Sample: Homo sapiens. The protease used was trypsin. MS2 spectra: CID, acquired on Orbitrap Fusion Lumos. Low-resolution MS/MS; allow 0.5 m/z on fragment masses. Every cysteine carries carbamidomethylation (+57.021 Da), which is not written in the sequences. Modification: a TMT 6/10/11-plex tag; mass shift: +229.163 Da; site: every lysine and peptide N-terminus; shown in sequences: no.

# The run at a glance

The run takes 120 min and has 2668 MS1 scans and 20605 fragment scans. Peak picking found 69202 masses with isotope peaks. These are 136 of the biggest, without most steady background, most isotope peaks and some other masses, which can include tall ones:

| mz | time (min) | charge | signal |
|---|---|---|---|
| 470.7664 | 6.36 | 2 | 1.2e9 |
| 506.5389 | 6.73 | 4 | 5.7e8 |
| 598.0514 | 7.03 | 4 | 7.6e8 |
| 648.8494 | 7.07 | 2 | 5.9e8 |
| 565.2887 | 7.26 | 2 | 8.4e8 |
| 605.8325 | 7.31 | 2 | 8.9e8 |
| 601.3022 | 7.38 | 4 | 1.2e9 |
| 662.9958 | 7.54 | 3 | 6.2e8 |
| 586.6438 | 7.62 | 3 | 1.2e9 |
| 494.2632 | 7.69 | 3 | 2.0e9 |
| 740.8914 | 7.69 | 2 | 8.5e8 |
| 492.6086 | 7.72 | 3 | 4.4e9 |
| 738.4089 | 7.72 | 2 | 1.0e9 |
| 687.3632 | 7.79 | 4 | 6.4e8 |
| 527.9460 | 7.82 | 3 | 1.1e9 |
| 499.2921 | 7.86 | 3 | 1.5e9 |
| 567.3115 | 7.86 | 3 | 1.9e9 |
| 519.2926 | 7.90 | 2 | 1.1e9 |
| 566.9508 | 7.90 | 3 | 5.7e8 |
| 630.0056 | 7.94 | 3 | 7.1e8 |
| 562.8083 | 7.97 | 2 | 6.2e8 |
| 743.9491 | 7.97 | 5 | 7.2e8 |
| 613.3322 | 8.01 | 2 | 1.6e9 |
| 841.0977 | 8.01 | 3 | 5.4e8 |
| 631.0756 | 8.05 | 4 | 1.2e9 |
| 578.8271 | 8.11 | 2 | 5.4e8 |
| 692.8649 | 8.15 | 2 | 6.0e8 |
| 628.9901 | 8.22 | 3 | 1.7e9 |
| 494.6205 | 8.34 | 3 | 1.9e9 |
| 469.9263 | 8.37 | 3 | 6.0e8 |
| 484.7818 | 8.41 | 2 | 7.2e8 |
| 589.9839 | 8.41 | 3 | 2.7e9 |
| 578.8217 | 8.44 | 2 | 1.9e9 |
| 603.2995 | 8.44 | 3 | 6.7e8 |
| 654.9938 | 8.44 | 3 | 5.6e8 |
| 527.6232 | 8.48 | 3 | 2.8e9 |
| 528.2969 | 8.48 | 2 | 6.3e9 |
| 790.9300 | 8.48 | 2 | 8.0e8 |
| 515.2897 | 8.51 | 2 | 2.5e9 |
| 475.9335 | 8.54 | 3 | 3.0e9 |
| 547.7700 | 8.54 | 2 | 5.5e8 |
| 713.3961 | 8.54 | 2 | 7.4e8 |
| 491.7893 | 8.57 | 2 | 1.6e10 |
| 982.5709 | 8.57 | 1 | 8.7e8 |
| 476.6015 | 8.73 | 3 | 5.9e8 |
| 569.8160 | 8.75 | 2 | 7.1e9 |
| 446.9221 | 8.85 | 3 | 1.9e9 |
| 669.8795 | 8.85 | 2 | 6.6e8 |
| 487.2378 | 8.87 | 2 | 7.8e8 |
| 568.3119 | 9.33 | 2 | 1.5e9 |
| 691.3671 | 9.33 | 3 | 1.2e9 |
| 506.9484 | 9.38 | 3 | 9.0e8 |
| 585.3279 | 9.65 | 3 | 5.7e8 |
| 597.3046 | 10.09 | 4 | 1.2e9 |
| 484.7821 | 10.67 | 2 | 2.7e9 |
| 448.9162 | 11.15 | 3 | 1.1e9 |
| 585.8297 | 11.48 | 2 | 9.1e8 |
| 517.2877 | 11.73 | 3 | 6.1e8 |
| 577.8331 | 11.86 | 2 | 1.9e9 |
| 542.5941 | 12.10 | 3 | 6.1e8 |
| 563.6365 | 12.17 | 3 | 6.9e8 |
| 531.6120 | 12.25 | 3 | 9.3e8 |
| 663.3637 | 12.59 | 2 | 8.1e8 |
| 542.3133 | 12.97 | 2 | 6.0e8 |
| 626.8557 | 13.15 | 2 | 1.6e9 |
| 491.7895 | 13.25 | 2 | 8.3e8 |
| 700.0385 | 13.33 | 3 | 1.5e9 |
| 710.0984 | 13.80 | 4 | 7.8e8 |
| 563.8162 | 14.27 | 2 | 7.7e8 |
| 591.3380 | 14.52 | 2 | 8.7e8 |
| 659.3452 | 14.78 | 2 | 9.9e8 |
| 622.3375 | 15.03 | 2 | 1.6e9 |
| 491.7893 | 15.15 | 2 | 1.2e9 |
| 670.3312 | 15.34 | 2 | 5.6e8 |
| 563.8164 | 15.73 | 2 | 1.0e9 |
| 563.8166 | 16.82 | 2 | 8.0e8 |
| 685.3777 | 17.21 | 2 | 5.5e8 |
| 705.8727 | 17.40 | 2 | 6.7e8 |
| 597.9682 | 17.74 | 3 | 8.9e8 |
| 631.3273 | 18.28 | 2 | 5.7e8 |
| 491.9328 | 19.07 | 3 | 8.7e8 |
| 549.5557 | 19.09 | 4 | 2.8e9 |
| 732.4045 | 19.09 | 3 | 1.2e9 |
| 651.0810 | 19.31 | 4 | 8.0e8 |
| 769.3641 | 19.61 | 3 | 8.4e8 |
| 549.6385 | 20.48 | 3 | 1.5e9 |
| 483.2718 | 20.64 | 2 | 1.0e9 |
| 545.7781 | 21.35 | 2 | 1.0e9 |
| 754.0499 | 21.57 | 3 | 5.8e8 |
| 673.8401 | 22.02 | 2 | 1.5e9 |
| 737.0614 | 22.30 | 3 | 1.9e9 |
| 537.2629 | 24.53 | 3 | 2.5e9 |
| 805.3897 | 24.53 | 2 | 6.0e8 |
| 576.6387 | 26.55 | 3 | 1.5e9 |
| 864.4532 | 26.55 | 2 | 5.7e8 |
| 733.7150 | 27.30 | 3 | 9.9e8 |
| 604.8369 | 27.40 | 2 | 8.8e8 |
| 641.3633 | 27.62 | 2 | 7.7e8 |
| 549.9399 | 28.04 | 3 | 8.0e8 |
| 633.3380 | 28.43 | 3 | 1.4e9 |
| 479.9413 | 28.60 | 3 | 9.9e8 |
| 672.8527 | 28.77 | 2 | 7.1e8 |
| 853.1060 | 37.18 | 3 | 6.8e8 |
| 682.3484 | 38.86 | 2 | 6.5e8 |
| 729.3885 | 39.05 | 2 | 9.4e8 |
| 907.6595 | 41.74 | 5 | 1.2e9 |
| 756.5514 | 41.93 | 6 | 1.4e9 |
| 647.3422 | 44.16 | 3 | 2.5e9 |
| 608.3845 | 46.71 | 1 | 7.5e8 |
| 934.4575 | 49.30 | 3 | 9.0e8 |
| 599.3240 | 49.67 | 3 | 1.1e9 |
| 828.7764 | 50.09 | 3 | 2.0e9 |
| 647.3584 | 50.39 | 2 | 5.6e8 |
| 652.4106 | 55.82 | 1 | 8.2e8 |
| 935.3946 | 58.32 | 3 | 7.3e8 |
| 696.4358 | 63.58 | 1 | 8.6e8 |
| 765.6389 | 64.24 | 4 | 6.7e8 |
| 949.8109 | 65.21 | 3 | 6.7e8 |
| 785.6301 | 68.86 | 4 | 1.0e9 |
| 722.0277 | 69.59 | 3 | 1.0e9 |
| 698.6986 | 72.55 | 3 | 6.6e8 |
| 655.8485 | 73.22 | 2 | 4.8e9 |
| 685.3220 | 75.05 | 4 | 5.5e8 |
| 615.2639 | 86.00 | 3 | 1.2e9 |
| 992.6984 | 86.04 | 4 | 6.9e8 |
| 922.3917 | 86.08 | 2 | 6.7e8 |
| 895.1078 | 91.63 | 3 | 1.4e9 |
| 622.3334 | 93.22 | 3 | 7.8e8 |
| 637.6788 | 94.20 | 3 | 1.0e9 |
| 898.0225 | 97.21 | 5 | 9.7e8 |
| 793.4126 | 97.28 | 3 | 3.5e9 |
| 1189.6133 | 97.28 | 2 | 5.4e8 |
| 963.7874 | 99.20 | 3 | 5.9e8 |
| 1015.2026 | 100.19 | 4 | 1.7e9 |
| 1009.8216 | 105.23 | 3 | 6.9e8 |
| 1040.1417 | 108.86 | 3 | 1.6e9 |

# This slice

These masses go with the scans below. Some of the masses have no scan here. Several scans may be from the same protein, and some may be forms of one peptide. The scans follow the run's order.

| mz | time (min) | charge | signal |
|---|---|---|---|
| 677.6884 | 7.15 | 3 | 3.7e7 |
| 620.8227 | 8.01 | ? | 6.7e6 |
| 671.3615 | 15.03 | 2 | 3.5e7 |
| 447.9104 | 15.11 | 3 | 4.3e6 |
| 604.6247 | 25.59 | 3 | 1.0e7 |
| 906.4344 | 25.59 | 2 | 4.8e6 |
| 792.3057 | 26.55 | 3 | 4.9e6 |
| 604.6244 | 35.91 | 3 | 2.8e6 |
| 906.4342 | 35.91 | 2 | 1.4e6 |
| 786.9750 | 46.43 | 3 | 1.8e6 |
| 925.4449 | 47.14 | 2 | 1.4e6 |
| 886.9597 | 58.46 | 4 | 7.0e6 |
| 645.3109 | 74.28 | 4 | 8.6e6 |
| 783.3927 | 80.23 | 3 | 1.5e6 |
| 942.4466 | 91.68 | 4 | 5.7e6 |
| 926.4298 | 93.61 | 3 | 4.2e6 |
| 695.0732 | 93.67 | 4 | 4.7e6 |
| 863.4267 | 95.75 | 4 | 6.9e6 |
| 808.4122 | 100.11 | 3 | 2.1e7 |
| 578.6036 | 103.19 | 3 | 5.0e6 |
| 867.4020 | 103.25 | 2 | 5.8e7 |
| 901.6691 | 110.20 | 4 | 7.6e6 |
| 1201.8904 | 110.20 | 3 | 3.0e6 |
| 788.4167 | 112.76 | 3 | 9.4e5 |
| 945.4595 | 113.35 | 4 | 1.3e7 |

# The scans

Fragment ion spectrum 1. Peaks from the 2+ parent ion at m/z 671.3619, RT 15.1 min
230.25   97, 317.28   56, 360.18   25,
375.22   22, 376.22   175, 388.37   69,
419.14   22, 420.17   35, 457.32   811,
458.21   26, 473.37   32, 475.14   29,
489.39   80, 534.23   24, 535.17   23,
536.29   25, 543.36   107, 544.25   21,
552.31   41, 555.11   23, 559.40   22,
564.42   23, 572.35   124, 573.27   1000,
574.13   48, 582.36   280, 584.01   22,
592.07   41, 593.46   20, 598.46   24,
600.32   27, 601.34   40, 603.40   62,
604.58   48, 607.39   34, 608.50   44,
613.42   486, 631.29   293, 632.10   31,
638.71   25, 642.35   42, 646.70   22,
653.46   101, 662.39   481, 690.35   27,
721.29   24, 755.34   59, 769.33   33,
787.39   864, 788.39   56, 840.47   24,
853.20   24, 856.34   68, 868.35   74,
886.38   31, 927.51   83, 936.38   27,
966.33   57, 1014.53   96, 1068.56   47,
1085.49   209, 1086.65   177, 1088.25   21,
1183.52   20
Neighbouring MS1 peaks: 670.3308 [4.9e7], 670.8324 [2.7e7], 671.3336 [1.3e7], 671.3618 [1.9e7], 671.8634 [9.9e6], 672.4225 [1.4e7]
Assignment: SAS(+79.97)PSNIK
Certainty: high
Labelled peaks:
376.22: y1
489.39: y2
603.40: y3
690.35: y4
787.39: y5
317.28: b1
388.37: b2
555.11: b3
966.33: b7
936.38: y6-H2O
927.51: y7-H3PO4
457.32: b3-H3PO4
721.29: b5-H2O
755.34: b6-H3PO4
868.35: b7-H3PO4
360.18: a2
662.39: parent-H2O 2+
458.21: b3-H3PO4 M+1
788.39: y5 M+1

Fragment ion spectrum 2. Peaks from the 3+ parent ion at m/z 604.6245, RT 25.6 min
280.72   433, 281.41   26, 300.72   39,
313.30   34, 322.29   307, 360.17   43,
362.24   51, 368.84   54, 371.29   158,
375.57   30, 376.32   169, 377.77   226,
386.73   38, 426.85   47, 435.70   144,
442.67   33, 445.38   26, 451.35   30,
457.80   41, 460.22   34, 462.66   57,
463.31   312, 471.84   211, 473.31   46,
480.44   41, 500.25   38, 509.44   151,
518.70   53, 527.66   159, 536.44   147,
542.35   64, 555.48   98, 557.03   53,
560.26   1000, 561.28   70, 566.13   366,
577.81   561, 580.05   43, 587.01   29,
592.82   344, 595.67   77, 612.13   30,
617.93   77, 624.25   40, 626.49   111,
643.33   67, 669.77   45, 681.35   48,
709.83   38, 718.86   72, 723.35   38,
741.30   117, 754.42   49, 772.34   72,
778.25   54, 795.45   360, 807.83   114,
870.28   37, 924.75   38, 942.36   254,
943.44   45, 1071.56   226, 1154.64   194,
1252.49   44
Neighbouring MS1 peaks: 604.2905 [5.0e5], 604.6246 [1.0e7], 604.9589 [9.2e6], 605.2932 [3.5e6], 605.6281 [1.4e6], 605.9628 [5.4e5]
Assignment: YSSGGNFET(+79.97)PSK
Certainty: high
Labelled peaks:
376.32: y1
463.31: y2
560.26: y3
280.72: y3 2+
741.30: y4
371.29: y4 2+
870.28: y5
435.70: y5 2+
509.44: y6 2+
566.13: y7 2+
480.44: b2
624.25: b4
681.35: b5
795.45: b6
942.36: b7
471.84: b7 2+
1071.56: b8
536.44: b8 2+
1252.49: b9
718.86: b11 2+
445.38: y2-H2O
542.35: y3-H2O
643.33: y4-H3PO4
723.35: y4-H2O
322.29: y4-H3PO4 2+
772.34: y5-H3PO4
386.73: y5-H3PO4 2+
460.22: y6-H3PO4 2+
1154.64: b9-H3PO4
577.81: b9-H3PO4 2+
626.49: b10-H3PO4 2+
527.66: b8-H2O 2+ or b8-NH3 2+
561.28: y3 M+1
943.44: b7 M+1

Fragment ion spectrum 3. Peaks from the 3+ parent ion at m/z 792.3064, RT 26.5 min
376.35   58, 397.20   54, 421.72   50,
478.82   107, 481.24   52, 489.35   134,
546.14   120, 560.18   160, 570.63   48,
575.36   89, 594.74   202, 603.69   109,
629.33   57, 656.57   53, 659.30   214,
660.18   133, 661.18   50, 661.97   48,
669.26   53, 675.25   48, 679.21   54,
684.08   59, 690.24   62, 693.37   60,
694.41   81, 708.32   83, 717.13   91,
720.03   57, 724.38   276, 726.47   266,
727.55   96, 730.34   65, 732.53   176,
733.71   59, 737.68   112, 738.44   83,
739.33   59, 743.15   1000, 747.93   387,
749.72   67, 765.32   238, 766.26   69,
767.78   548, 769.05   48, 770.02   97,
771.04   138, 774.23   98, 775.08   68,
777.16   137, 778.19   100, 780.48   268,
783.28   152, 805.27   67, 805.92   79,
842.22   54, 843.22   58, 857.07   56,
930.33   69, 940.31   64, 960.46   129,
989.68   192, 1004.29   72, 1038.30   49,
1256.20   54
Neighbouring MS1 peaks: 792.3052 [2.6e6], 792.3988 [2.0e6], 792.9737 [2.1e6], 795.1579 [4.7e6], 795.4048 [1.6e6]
Assignment: GGHMDDGGYSMNFNM(+15.99)SS(+79.97)SR
Certainty: very low
Other contenders: GGHMDDGGYSMNFNM(+15.99)SSS(+79.97)R, very low; GGHMDDGGYSMNFNM(+15.99)S(+79.97)SSR, very low
Labelled peaks, assuming the first:
777.16: y6
1038.30: y8
481.24: b3
842.22: b6
421.72: b6 2+
478.82: b8 2+
560.18: b9 2+
603.69: b10 2+
669.26: b11 2+
726.47: b12 2+
857.07: b14 2+
930.33: b15 2+
679.21: y6-H3PO4
940.31: y8-H3PO4
594.74: b10-H2O 2+

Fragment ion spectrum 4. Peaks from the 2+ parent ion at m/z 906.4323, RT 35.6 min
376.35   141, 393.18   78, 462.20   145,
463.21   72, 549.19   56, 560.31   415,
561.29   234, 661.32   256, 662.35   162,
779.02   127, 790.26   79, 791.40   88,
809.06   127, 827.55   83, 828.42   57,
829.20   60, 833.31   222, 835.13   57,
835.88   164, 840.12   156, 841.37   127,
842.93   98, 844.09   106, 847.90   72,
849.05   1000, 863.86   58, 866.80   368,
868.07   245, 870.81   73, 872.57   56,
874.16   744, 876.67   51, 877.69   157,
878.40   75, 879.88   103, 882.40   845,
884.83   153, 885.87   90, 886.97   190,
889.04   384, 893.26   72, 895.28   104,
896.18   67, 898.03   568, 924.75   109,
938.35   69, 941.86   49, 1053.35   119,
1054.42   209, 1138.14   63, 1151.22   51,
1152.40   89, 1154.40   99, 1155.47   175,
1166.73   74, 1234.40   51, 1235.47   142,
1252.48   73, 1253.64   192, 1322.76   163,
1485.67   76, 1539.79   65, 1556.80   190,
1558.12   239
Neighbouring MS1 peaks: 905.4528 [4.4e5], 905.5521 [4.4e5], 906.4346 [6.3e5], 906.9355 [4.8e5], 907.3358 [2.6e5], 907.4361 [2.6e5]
The same neutral mass as scan 2, at another charge, but 10 min later. A modification may sit on another residue here, which would move the fragments between the two sites. Shared peaks include scan 2's b9, y1 and y3.
Assignment: YSS(+79.97)GGNFETPSK
Certainty: fairly high
Other contenders: YS(+79.97)SGGNFETPSK, very low
Labelled peaks, assuming the first:
376.35: y1
560.31: y3
661.32: y4
790.26: y5
393.18: b1
1151.22: b8
1252.48: b9
462.20: b2-H2O
549.19: b3-H3PO4
1053.35: b8-H3PO4
1154.40: b9-H3PO4
1234.40: b9-H2O
1235.47: b9-NH3

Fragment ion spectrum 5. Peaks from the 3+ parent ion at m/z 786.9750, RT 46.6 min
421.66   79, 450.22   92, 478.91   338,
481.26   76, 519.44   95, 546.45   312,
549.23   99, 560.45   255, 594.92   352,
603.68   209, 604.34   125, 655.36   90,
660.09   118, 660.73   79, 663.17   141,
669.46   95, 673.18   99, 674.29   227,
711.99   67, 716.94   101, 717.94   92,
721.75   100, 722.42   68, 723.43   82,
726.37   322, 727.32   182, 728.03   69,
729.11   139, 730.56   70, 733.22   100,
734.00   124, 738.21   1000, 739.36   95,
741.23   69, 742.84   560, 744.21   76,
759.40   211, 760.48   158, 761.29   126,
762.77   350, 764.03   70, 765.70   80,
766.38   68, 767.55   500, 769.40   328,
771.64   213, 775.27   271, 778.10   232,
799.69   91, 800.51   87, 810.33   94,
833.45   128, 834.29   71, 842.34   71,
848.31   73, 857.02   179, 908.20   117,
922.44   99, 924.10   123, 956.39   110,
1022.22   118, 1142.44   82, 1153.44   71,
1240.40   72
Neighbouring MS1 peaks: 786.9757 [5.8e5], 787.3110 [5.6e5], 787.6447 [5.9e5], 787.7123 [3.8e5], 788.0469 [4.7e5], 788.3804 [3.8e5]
Assignment: GGHMDDGGYSMNFNMSS(+79.97)SR
Certainty: very low
Other contenders: GGHMDDGGYSMNFNMSSS(+79.97)R, very low; GGHMDDGGYSMNFNMS(+79.97)SSR, very low
Labelled peaks, assuming the first:
908.20: y7
1022.22: y8
1153.44: y9
1240.40: y10
759.40: y13 2+
481.26: b3
842.34: b6
421.66: b6 2+
450.22: b7 2+
956.39: b8
478.91: b8 2+
560.45: b9 2+
603.68: b10 2+
669.46: b11 2+
726.37: b12 2+
799.69: b13 2+
857.02: b14 2+
922.44: b15 2+
549.23: y5-H3PO4
663.17: y6-H3PO4
744.21: y6-NH3
810.33: y7-H3PO4
1142.44: y10-H3PO4
594.92: b10-H2O 2+

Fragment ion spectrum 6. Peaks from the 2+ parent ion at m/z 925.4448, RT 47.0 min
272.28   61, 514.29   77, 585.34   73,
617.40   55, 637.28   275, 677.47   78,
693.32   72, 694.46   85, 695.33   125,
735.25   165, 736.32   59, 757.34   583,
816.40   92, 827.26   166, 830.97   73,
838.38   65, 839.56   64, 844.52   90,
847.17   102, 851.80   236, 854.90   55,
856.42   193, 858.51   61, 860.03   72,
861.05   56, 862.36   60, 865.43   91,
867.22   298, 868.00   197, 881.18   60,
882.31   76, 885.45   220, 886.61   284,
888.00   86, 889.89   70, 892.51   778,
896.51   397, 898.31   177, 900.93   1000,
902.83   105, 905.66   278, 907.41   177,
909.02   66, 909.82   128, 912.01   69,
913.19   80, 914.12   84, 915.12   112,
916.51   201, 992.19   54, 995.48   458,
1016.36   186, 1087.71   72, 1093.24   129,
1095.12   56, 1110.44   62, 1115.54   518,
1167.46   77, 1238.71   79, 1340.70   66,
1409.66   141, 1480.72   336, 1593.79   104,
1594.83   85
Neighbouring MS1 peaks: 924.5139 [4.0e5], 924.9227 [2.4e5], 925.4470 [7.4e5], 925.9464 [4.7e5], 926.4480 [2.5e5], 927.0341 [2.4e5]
Assignment: LGNAGDVCVPQAS(+79.97)PR
Certainty: high
Labelled peaks:
272.28: y2
735.25: y6
514.29: b3
585.34: b4
757.34: b6
856.42: b7
1016.36: b8
1115.54: b9
1340.70: b11
637.28: y6-H3PO4
816.40: y7-H2O
896.51: y8-H3PO4
995.48: y9-H3PO4
1110.44: y10-H3PO4
1167.46: y11-H3PO4
1238.71: y12-H3PO4
1409.66: y14-H3PO4
838.38: b7-H2O
1480.72: b13-H3PO4
916.51: parent-H2O 2+

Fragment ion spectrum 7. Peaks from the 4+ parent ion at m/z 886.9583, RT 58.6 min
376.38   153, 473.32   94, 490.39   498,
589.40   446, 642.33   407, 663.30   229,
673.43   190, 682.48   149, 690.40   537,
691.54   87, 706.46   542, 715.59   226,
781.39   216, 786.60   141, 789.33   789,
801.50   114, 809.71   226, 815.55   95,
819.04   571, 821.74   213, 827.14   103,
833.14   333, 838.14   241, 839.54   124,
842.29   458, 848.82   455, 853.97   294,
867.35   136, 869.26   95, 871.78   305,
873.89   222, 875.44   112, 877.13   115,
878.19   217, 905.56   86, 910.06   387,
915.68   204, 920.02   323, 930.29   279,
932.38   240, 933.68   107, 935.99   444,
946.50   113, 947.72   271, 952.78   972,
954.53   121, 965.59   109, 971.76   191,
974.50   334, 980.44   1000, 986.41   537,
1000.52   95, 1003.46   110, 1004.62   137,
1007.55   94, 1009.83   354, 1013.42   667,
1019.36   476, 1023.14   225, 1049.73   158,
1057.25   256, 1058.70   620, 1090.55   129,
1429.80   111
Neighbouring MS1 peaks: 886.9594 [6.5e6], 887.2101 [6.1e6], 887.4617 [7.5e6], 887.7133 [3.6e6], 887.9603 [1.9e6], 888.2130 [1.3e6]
Assignment: QQSS(+79.97)PLVNKEEEHAPELSANQTVNK
Certainty: medium
Other contenders: QQS(+79.97)SPLVNKEEEHAPELSANQTVNK, very low
Labelled peaks, assuming the first:
376.38: y1
490.39: y2
589.40: y3
690.40: y4
1003.46: y7
1090.55: y8
1429.80: y11
715.59: y11 2+
1013.42: y16 2+
833.14: y18 3+
935.99: y21 3+
954.53: b12 2+
1023.14: b13 2+
682.48: b13 3+
1058.70: b14 2+
910.06: b20 3+
952.78: b21 3+
986.41: b22 3+
1019.36: b23 3+
473.32: y2-NH3
801.50: y5-NH3
642.33: b4-H3PO4
905.56: b12-H3PO4 2+
974.50: b13-H3PO4 2+
1009.83: b14-H3PO4 2+
920.02: b21-H3PO4 3+
673.43: y4-NH3 or b14-H3PO4 3+
932.38: y6 or b6-H2O
1049.73: b7 or b14-H2O 2+
691.54: y4 M+1

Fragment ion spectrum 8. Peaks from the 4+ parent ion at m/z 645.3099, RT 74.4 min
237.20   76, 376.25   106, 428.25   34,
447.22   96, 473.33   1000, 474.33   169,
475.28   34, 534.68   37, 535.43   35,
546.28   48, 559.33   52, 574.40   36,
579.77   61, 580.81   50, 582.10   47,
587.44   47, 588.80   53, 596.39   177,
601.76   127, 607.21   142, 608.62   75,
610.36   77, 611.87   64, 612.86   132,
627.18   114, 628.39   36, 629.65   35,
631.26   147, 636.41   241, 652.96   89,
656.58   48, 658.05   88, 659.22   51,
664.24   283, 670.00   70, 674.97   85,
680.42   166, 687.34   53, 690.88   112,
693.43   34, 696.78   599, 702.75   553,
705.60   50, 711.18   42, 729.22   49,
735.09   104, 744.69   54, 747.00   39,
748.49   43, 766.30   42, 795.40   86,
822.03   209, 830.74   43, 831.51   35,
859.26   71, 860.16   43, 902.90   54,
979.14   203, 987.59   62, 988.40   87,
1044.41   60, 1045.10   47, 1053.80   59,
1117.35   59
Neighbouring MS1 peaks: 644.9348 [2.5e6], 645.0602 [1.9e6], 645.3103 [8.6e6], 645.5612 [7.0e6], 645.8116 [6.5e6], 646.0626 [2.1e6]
Assignment: EELM(+15.99)S(+79.97)SDLEETAGSTSIPK
Certainty: low
Other contenders: EELM(+15.99)SS(+79.97)DLEETAGSTSIPK, very low
Labelled peaks, assuming the first:
376.25: y1
473.33: y2
610.36: y10 2+
674.97: y11 2+
748.49: b4
1117.35: b7
680.42: b9 2+
795.40: b11 2+
902.90: b14 2+
631.26: b9-H3PO4 2+
822.03: b12-H2O 2+
474.33: y2 M+1

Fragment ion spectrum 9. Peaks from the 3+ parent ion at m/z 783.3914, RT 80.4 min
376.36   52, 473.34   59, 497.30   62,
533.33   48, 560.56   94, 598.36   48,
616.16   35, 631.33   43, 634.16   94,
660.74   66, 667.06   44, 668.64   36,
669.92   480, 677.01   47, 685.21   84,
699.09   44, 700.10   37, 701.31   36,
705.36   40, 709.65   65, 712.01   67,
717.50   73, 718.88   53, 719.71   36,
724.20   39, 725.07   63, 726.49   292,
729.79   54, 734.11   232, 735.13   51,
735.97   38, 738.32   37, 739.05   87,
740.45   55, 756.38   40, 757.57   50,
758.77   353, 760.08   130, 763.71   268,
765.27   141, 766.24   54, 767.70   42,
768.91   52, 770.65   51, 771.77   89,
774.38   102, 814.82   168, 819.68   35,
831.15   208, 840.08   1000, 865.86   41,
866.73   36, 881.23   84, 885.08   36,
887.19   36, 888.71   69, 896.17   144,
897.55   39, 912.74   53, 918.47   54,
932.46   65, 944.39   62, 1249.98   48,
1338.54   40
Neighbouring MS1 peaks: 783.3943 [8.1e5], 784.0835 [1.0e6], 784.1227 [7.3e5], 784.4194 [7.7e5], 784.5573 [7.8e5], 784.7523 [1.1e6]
Assignment: unassigned

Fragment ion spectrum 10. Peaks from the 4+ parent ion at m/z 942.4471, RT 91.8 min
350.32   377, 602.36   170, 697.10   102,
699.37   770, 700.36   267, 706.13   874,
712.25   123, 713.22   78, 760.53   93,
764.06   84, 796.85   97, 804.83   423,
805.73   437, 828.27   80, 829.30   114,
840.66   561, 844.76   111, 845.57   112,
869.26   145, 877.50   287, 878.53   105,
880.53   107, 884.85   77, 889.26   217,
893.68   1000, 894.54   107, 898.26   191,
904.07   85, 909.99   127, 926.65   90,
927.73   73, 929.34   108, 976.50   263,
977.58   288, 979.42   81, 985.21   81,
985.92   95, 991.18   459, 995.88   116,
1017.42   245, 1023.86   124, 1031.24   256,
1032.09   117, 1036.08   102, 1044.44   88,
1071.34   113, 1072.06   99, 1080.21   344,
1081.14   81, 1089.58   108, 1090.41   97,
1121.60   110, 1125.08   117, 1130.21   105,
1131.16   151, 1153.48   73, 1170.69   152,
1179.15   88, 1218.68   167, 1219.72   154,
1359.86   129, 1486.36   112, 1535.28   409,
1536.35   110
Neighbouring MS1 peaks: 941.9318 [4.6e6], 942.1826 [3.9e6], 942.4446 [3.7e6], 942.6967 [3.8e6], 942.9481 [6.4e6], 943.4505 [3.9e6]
Assignment: ASQFTIVLEDEGS(+79.97)QGTDAPTPGNAENEPPEK
Certainty: low
Other contenders: ASQFTIVLEDEGSQGT(+79.97)DAPTPGNAENEPPEK, very low
Labelled peaks, assuming the first:
602.36: y3
699.37: y4
350.32: y4 2+
706.13: y11 2+
804.83: y13 2+
840.66: y14 2+
898.26: y15 2+
1153.48: y20 2+
877.50: b6
976.50: b7
1089.58: b8
1218.68: b9
1044.44: b17 2+
1080.21: b18 2+
1179.15: b20 2+
1031.24: b18-H3PO4 2+
1130.21: b20-H3PO4 2+
700.36: y4 M+1
878.53: b6 M+1
1219.72: b9 M+1

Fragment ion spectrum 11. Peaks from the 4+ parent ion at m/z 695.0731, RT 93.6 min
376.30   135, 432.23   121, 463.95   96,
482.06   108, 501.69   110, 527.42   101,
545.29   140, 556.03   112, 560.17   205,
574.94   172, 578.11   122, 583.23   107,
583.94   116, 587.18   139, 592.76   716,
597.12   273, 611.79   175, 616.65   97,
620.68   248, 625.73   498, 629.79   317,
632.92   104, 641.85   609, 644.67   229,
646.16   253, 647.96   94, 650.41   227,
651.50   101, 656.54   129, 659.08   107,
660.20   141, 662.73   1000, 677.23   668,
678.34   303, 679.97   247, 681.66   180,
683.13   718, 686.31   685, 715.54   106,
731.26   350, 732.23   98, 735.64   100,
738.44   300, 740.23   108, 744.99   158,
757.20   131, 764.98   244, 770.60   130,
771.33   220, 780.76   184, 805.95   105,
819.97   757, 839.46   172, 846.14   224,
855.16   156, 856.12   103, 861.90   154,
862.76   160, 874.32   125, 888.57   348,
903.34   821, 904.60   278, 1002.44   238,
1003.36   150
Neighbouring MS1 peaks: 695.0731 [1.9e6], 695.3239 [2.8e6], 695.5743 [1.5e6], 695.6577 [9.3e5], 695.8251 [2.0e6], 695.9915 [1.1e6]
Assignment: S(+79.97)VEDDAEGHLIYHVGDWLQER
Certainty: high
Labelled peaks:
432.23: y3
545.29: y4
731.26: y5
903.34: y7
1002.44: y8
764.98: y12 2+
861.90: y14 2+
641.85: y16 3+
740.23: b4
855.16: b5
681.66: b10 2+
738.44: b11 2+
819.97: b12 2+
888.57: b13 2+
592.76: b13 3+
683.13: b16 3+
632.92: b10-H3PO4 2+
839.46: b13-H3PO4 2+
625.73: b14 3+ or b9 2+
732.23: y5 M+1
856.12: b5 M+1
1003.36: y8 M+1

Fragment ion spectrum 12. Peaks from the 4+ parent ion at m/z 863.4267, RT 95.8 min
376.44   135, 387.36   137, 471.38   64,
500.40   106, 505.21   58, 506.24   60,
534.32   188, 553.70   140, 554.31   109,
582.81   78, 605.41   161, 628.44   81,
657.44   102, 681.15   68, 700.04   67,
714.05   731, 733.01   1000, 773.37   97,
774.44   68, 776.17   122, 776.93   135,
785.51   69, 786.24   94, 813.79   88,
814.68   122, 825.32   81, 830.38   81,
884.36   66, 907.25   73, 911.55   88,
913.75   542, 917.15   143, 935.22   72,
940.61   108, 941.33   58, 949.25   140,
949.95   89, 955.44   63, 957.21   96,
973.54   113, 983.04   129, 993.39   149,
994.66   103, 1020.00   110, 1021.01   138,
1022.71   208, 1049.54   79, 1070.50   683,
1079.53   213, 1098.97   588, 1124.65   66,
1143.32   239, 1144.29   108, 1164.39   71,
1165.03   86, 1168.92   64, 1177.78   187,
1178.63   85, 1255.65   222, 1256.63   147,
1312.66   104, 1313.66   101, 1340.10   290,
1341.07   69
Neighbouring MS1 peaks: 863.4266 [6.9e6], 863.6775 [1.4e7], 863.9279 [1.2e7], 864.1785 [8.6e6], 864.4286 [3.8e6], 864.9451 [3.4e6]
Assignment: LSVGEQPDVTHDPYEFLQS(+79.97)PEPAASAK
Certainty: high
Labelled peaks:
376.44: y1
534.32: y3
605.41: y4
773.37: y6
387.36: y6 2+
500.40: y8 2+
1098.97: y17 2+
733.01: y17 3+
940.61: b7
1255.65: b10
949.25: b15 2+
1022.71: b16 2+
1079.53: b17 2+
1143.32: b18 2+
1340.10: b21 2+
1049.54: y17-H3PO4 2+
1177.78: b19-H3PO4 2+
1070.50: b17-H2O 2+ or b17-NH3 2+
1256.63: b10 M+1

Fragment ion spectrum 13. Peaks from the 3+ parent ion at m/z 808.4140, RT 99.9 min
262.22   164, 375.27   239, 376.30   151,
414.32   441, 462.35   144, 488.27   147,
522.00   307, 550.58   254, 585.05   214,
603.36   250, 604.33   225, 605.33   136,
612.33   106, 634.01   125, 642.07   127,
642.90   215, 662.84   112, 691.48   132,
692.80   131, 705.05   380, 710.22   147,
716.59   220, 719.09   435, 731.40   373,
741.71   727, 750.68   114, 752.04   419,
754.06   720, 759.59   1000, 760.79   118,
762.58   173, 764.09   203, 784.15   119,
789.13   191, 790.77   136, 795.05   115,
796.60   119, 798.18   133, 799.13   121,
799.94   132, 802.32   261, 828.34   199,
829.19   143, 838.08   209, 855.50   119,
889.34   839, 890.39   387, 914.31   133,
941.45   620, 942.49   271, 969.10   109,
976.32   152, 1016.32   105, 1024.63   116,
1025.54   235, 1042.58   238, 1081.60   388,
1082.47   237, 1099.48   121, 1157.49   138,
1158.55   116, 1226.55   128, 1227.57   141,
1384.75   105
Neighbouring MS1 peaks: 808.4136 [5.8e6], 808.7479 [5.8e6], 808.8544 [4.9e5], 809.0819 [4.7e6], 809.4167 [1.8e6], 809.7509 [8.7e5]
Assignment: AIPTESITDS(+79.97)PISAQDLLSR
Certainty: high
Labelled peaks:
262.22: y2
375.27: y3
488.27: y4
603.36: y5
731.40: y6
889.34: y8
1099.48: y10
550.58: y10 2+
634.01: y11 2+
691.48: y12 2+
741.71: y13 2+
414.32: b2
612.33: b4
828.34: b6
941.45: b7
1042.58: b8
522.00: b8 2+
1157.49: b9
1081.60: b18 2+
585.05: y11-H3PO4 2+
1024.63: b8-H2O
719.09: b12-H3PO4 2+
762.58: b13-H3PO4 2+
838.08: b14-H2O 2+
662.84: b10 2+ or b11-H3PO4 2+
798.18: b14-H3PO4 2+ or y14 2+
890.39: y8 M+1
942.49: b7 M+1
1158.55: b9 M+1

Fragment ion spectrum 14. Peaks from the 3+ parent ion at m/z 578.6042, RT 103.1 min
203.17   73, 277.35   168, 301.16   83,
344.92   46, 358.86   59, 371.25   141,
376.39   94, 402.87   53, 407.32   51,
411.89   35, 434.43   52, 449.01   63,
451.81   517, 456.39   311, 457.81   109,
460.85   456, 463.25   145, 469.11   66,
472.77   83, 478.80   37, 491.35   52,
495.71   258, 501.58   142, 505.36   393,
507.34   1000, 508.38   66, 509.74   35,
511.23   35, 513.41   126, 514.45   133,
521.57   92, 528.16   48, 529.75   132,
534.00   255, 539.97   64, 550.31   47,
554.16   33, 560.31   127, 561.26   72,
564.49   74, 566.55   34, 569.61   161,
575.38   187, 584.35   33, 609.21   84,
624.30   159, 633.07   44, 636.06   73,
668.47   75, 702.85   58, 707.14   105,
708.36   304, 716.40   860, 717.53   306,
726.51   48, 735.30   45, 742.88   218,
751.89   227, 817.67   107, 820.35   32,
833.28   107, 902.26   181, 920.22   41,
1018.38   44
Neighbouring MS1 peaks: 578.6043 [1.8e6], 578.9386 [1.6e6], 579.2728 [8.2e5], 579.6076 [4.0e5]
Assignment: LLPYPTLAS(+79.97)PAS(+79.97)D
Certainty: high
Labelled peaks:
301.16: y2
469.11: y4
636.06: y5
707.14: y6
820.35: y7
1018.38: y9
456.39: b2
277.35: b3 2+
716.40: b4
457.81: b6 2+
514.45: b7 2+
203.17: y2-H3PO4
371.25: y4-H3PO4
609.21: y6-H3PO4
505.36: b7-H2O 2+
584.35: b9-H3PO4 2+
624.30: b9-H2O 2+
633.07: b10-H3PO4 2+
668.47: b11-H3PO4 2+
708.36: b11-H2O 2+
751.89: b12-H3PO4 2+

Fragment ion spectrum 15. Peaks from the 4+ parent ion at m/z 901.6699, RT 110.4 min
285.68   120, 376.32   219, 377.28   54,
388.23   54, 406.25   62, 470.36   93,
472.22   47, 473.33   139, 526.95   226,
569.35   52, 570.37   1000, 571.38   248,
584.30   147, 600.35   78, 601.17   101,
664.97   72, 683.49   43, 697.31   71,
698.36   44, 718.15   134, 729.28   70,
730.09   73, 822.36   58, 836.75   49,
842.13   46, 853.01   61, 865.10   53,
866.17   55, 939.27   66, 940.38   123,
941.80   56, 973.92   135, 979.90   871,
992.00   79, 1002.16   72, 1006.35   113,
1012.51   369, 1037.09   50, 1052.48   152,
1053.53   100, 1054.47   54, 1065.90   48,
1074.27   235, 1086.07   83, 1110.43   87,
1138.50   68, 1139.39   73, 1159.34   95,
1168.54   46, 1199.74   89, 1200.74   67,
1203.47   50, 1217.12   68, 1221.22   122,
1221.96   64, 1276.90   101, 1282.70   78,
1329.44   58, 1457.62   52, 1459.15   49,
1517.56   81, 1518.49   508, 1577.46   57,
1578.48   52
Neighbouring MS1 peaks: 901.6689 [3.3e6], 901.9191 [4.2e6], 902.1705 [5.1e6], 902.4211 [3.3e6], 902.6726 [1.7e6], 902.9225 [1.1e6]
Assignment: SAPVLNQIFEEGES(+79.97)DDEFDMDENLPPK
Certainty: high
Labelled peaks:
376.32: y1
473.33: y2
570.37: y3
285.68: y3 2+
683.49: y4
718.15: y10 2+
1074.27: y16 2+
1138.50: y17 2+
1203.47: y18 2+
1276.90: y19 2+
388.23: b2
584.30: b4
697.31: b5
470.36: b7 2+
1052.48: b8
526.95: b8 2+
1199.74: b9
822.36: b13 2+
1159.34: b18 2+
1110.43: b18-H3PO4 2+
1517.56: b24 2+ or b25-H3PO4 2+
377.28: y1 M+1
571.38: y3 M+1
1053.53: b8 M+1
1200.74: b9 M+1

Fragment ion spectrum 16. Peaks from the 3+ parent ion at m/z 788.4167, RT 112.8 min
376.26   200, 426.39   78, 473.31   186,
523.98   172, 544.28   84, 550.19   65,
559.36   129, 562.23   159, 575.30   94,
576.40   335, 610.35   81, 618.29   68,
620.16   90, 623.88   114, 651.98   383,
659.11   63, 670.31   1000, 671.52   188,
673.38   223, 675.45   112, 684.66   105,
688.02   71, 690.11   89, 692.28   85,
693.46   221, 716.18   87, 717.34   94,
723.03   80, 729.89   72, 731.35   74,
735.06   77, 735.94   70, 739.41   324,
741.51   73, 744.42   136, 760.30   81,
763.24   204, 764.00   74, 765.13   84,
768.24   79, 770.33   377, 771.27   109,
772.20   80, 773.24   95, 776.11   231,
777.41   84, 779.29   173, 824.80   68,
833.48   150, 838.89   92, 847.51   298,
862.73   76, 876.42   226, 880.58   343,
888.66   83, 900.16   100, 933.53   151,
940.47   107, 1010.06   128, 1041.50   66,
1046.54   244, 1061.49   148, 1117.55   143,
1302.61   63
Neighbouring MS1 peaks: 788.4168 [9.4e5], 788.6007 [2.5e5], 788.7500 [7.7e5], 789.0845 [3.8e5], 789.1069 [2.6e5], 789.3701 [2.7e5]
Assignment: LT(+79.97)PAAIGIANAT(+79.97)PIPGDLLR
Certainty: high
Labelled peaks:
670.31: y6
880.58: y8
1061.49: y9
623.88: y11 2+
744.42: y14 2+
692.28: b4
763.24: b5
876.42: b6
933.53: b7
1046.54: b8
1117.55: b9
1302.61: b11
651.98: b11 2+
847.51: b14 2+
610.35: y12-H3PO4 2+
426.39: b2-H3PO4
693.46: b12-H3PO4 2+

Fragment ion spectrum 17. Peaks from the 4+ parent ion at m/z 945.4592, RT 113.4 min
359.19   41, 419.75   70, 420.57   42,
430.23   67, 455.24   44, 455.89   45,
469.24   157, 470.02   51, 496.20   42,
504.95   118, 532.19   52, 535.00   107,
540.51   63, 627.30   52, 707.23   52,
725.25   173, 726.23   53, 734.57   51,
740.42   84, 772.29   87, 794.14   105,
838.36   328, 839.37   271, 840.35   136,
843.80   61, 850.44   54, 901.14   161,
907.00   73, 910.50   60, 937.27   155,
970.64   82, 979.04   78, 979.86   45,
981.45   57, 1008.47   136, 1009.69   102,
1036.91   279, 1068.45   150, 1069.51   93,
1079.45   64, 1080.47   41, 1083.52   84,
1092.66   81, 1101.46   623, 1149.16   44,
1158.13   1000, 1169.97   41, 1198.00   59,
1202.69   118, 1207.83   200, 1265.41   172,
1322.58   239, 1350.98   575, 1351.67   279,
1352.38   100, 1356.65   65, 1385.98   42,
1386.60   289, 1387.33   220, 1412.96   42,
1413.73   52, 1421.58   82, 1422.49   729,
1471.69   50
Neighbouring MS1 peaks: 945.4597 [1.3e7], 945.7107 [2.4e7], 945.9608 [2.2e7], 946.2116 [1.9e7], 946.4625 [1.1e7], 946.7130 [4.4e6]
Assignment: S(+79.97)LTNLVAAGDDVLEDQEILMHHPPQVDELDR
Certainty: low
Other contenders: SLT(+79.97)NLVAAGDDVLEDQEILMHHPPQVDELDR, low
Labelled peaks, assuming the first:
532.19: y4
1068.45: y9
535.00: y9 2+
794.14: y13 2+
850.44: y14 2+
979.04: y16 2+
1036.91: y17 2+
1101.46: y18 2+
772.29: y19 3+
1322.58: y22 2+
1350.98: y23 2+
1386.60: y24 2+
1421.58: y25 2+
725.25: b4
838.36: b5
469.24: b6 2+
1008.47: b7
504.95: b7 2+
1079.45: b8
1198.00: y20-H2O 2+
627.30: b4-H3PO4
707.23: b4-H2O
740.42: b5-H3PO4
910.50: b7-H3PO4
1169.97: b20-H3PO4 2+
726.23: b4 M+1
1069.51: y9 M+1
1080.47: b8 M+1

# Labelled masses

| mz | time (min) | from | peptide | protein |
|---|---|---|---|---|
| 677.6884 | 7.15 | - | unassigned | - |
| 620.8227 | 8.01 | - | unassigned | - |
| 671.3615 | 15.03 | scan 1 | SAS(+79.97)PSNIK | SNRK |
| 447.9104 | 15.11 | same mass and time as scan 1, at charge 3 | SAS(+79.97)PSNIK | SNRK |
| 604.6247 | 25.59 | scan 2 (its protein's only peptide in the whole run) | YSSGGNFET(+79.97)PSK | OCLN (rests on one peptide) |
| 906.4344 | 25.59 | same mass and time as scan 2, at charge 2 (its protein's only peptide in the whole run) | YSSGGNFET(+79.97)PSK | OCLN (rests on one peptide) |
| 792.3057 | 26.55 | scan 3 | GGHMDDGGYSMNFNM(+15.99)SS(+79.97)SR (site uncertain) | RBMX (or a close relative) |
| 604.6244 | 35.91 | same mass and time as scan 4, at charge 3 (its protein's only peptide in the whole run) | YSS(+79.97)GGNFETPSK (site uncertain) | OCLN (rests on one peptide) |
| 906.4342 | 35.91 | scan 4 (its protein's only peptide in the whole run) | YSS(+79.97)GGNFETPSK (site uncertain) | OCLN (rests on one peptide) |
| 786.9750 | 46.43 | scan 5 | GGHMDDGGYSMNFNMSS(+79.97)SR (site uncertain) | RBMX (or a close relative) |
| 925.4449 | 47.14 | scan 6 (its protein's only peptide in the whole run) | LGNAGDVCVPQAS(+79.97)PR | CCDC8 (rests on one peptide) |
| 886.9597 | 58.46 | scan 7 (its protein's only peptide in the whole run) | QQSS(+79.97)PLVNKEEEHAPELSANQTVNK (site uncertain) | GPATCH1 (rests on one peptide) |
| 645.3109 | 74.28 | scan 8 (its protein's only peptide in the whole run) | EELM(+15.99)S(+79.97)SDLEETAGSTSIPK (site uncertain) | NOP56 (rests on one peptide) |
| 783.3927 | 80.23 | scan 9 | unassigned | - |
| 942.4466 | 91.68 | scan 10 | ASQFTIVLEDEGS(+79.97)QGTDAPTPGNAENEPPEK (site uncertain) | TFPT |
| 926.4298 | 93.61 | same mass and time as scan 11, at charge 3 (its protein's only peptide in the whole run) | S(+79.97)VEDDAEGHLIYHVGDWLQER | CLK2 (rests on one peptide) |
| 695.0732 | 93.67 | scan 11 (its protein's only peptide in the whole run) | S(+79.97)VEDDAEGHLIYHVGDWLQER | CLK2 (rests on one peptide) |
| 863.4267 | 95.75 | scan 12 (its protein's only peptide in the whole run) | LSVGEQPDVTHDPYEFLQS(+79.97)PEPAASAK | BRD9 (rests on one peptide) |
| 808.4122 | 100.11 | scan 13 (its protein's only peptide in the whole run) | AIPTESITDS(+79.97)PISAQDLLSR | ZNF282 (rests on one peptide) |
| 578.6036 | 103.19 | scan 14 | LLPYPTLAS(+79.97)PAS(+79.97)D | TFPT |
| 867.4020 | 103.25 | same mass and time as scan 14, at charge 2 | LLPYPTLAS(+79.97)PAS(+79.97)D | TFPT |
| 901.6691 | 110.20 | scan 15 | SAPVLNQIFEEGES(+79.97)DDEFDMDENLPPK | SNRK |
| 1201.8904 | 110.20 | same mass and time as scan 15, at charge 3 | SAPVLNQIFEEGES(+79.97)DDEFDMDENLPPK | SNRK |
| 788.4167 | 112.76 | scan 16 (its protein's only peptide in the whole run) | LT(+79.97)PAAIGIANAT(+79.97)PIPGDLLR | TTBK2 (rests on one peptide) |
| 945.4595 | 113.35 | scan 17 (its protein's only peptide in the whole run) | S(+79.97)LTNLVAAGDDVLEDQEILMHHPPQVDELDR (site uncertain) | KCTD20 (rests on one peptide) |

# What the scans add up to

- Scans 1 and 15: 2 peptides of SNF-related serine/threonine-protein kinase (SNRK, Q9NRH2). These scans cover residues 349-356 and 482-508 of its 765 residues.
- Scans 10 and 14: 2 peptides of TCF3 fusion partner (TFPT, P0C1Z6). These scans cover residues 133-163 and 241-253 of its 253 residues.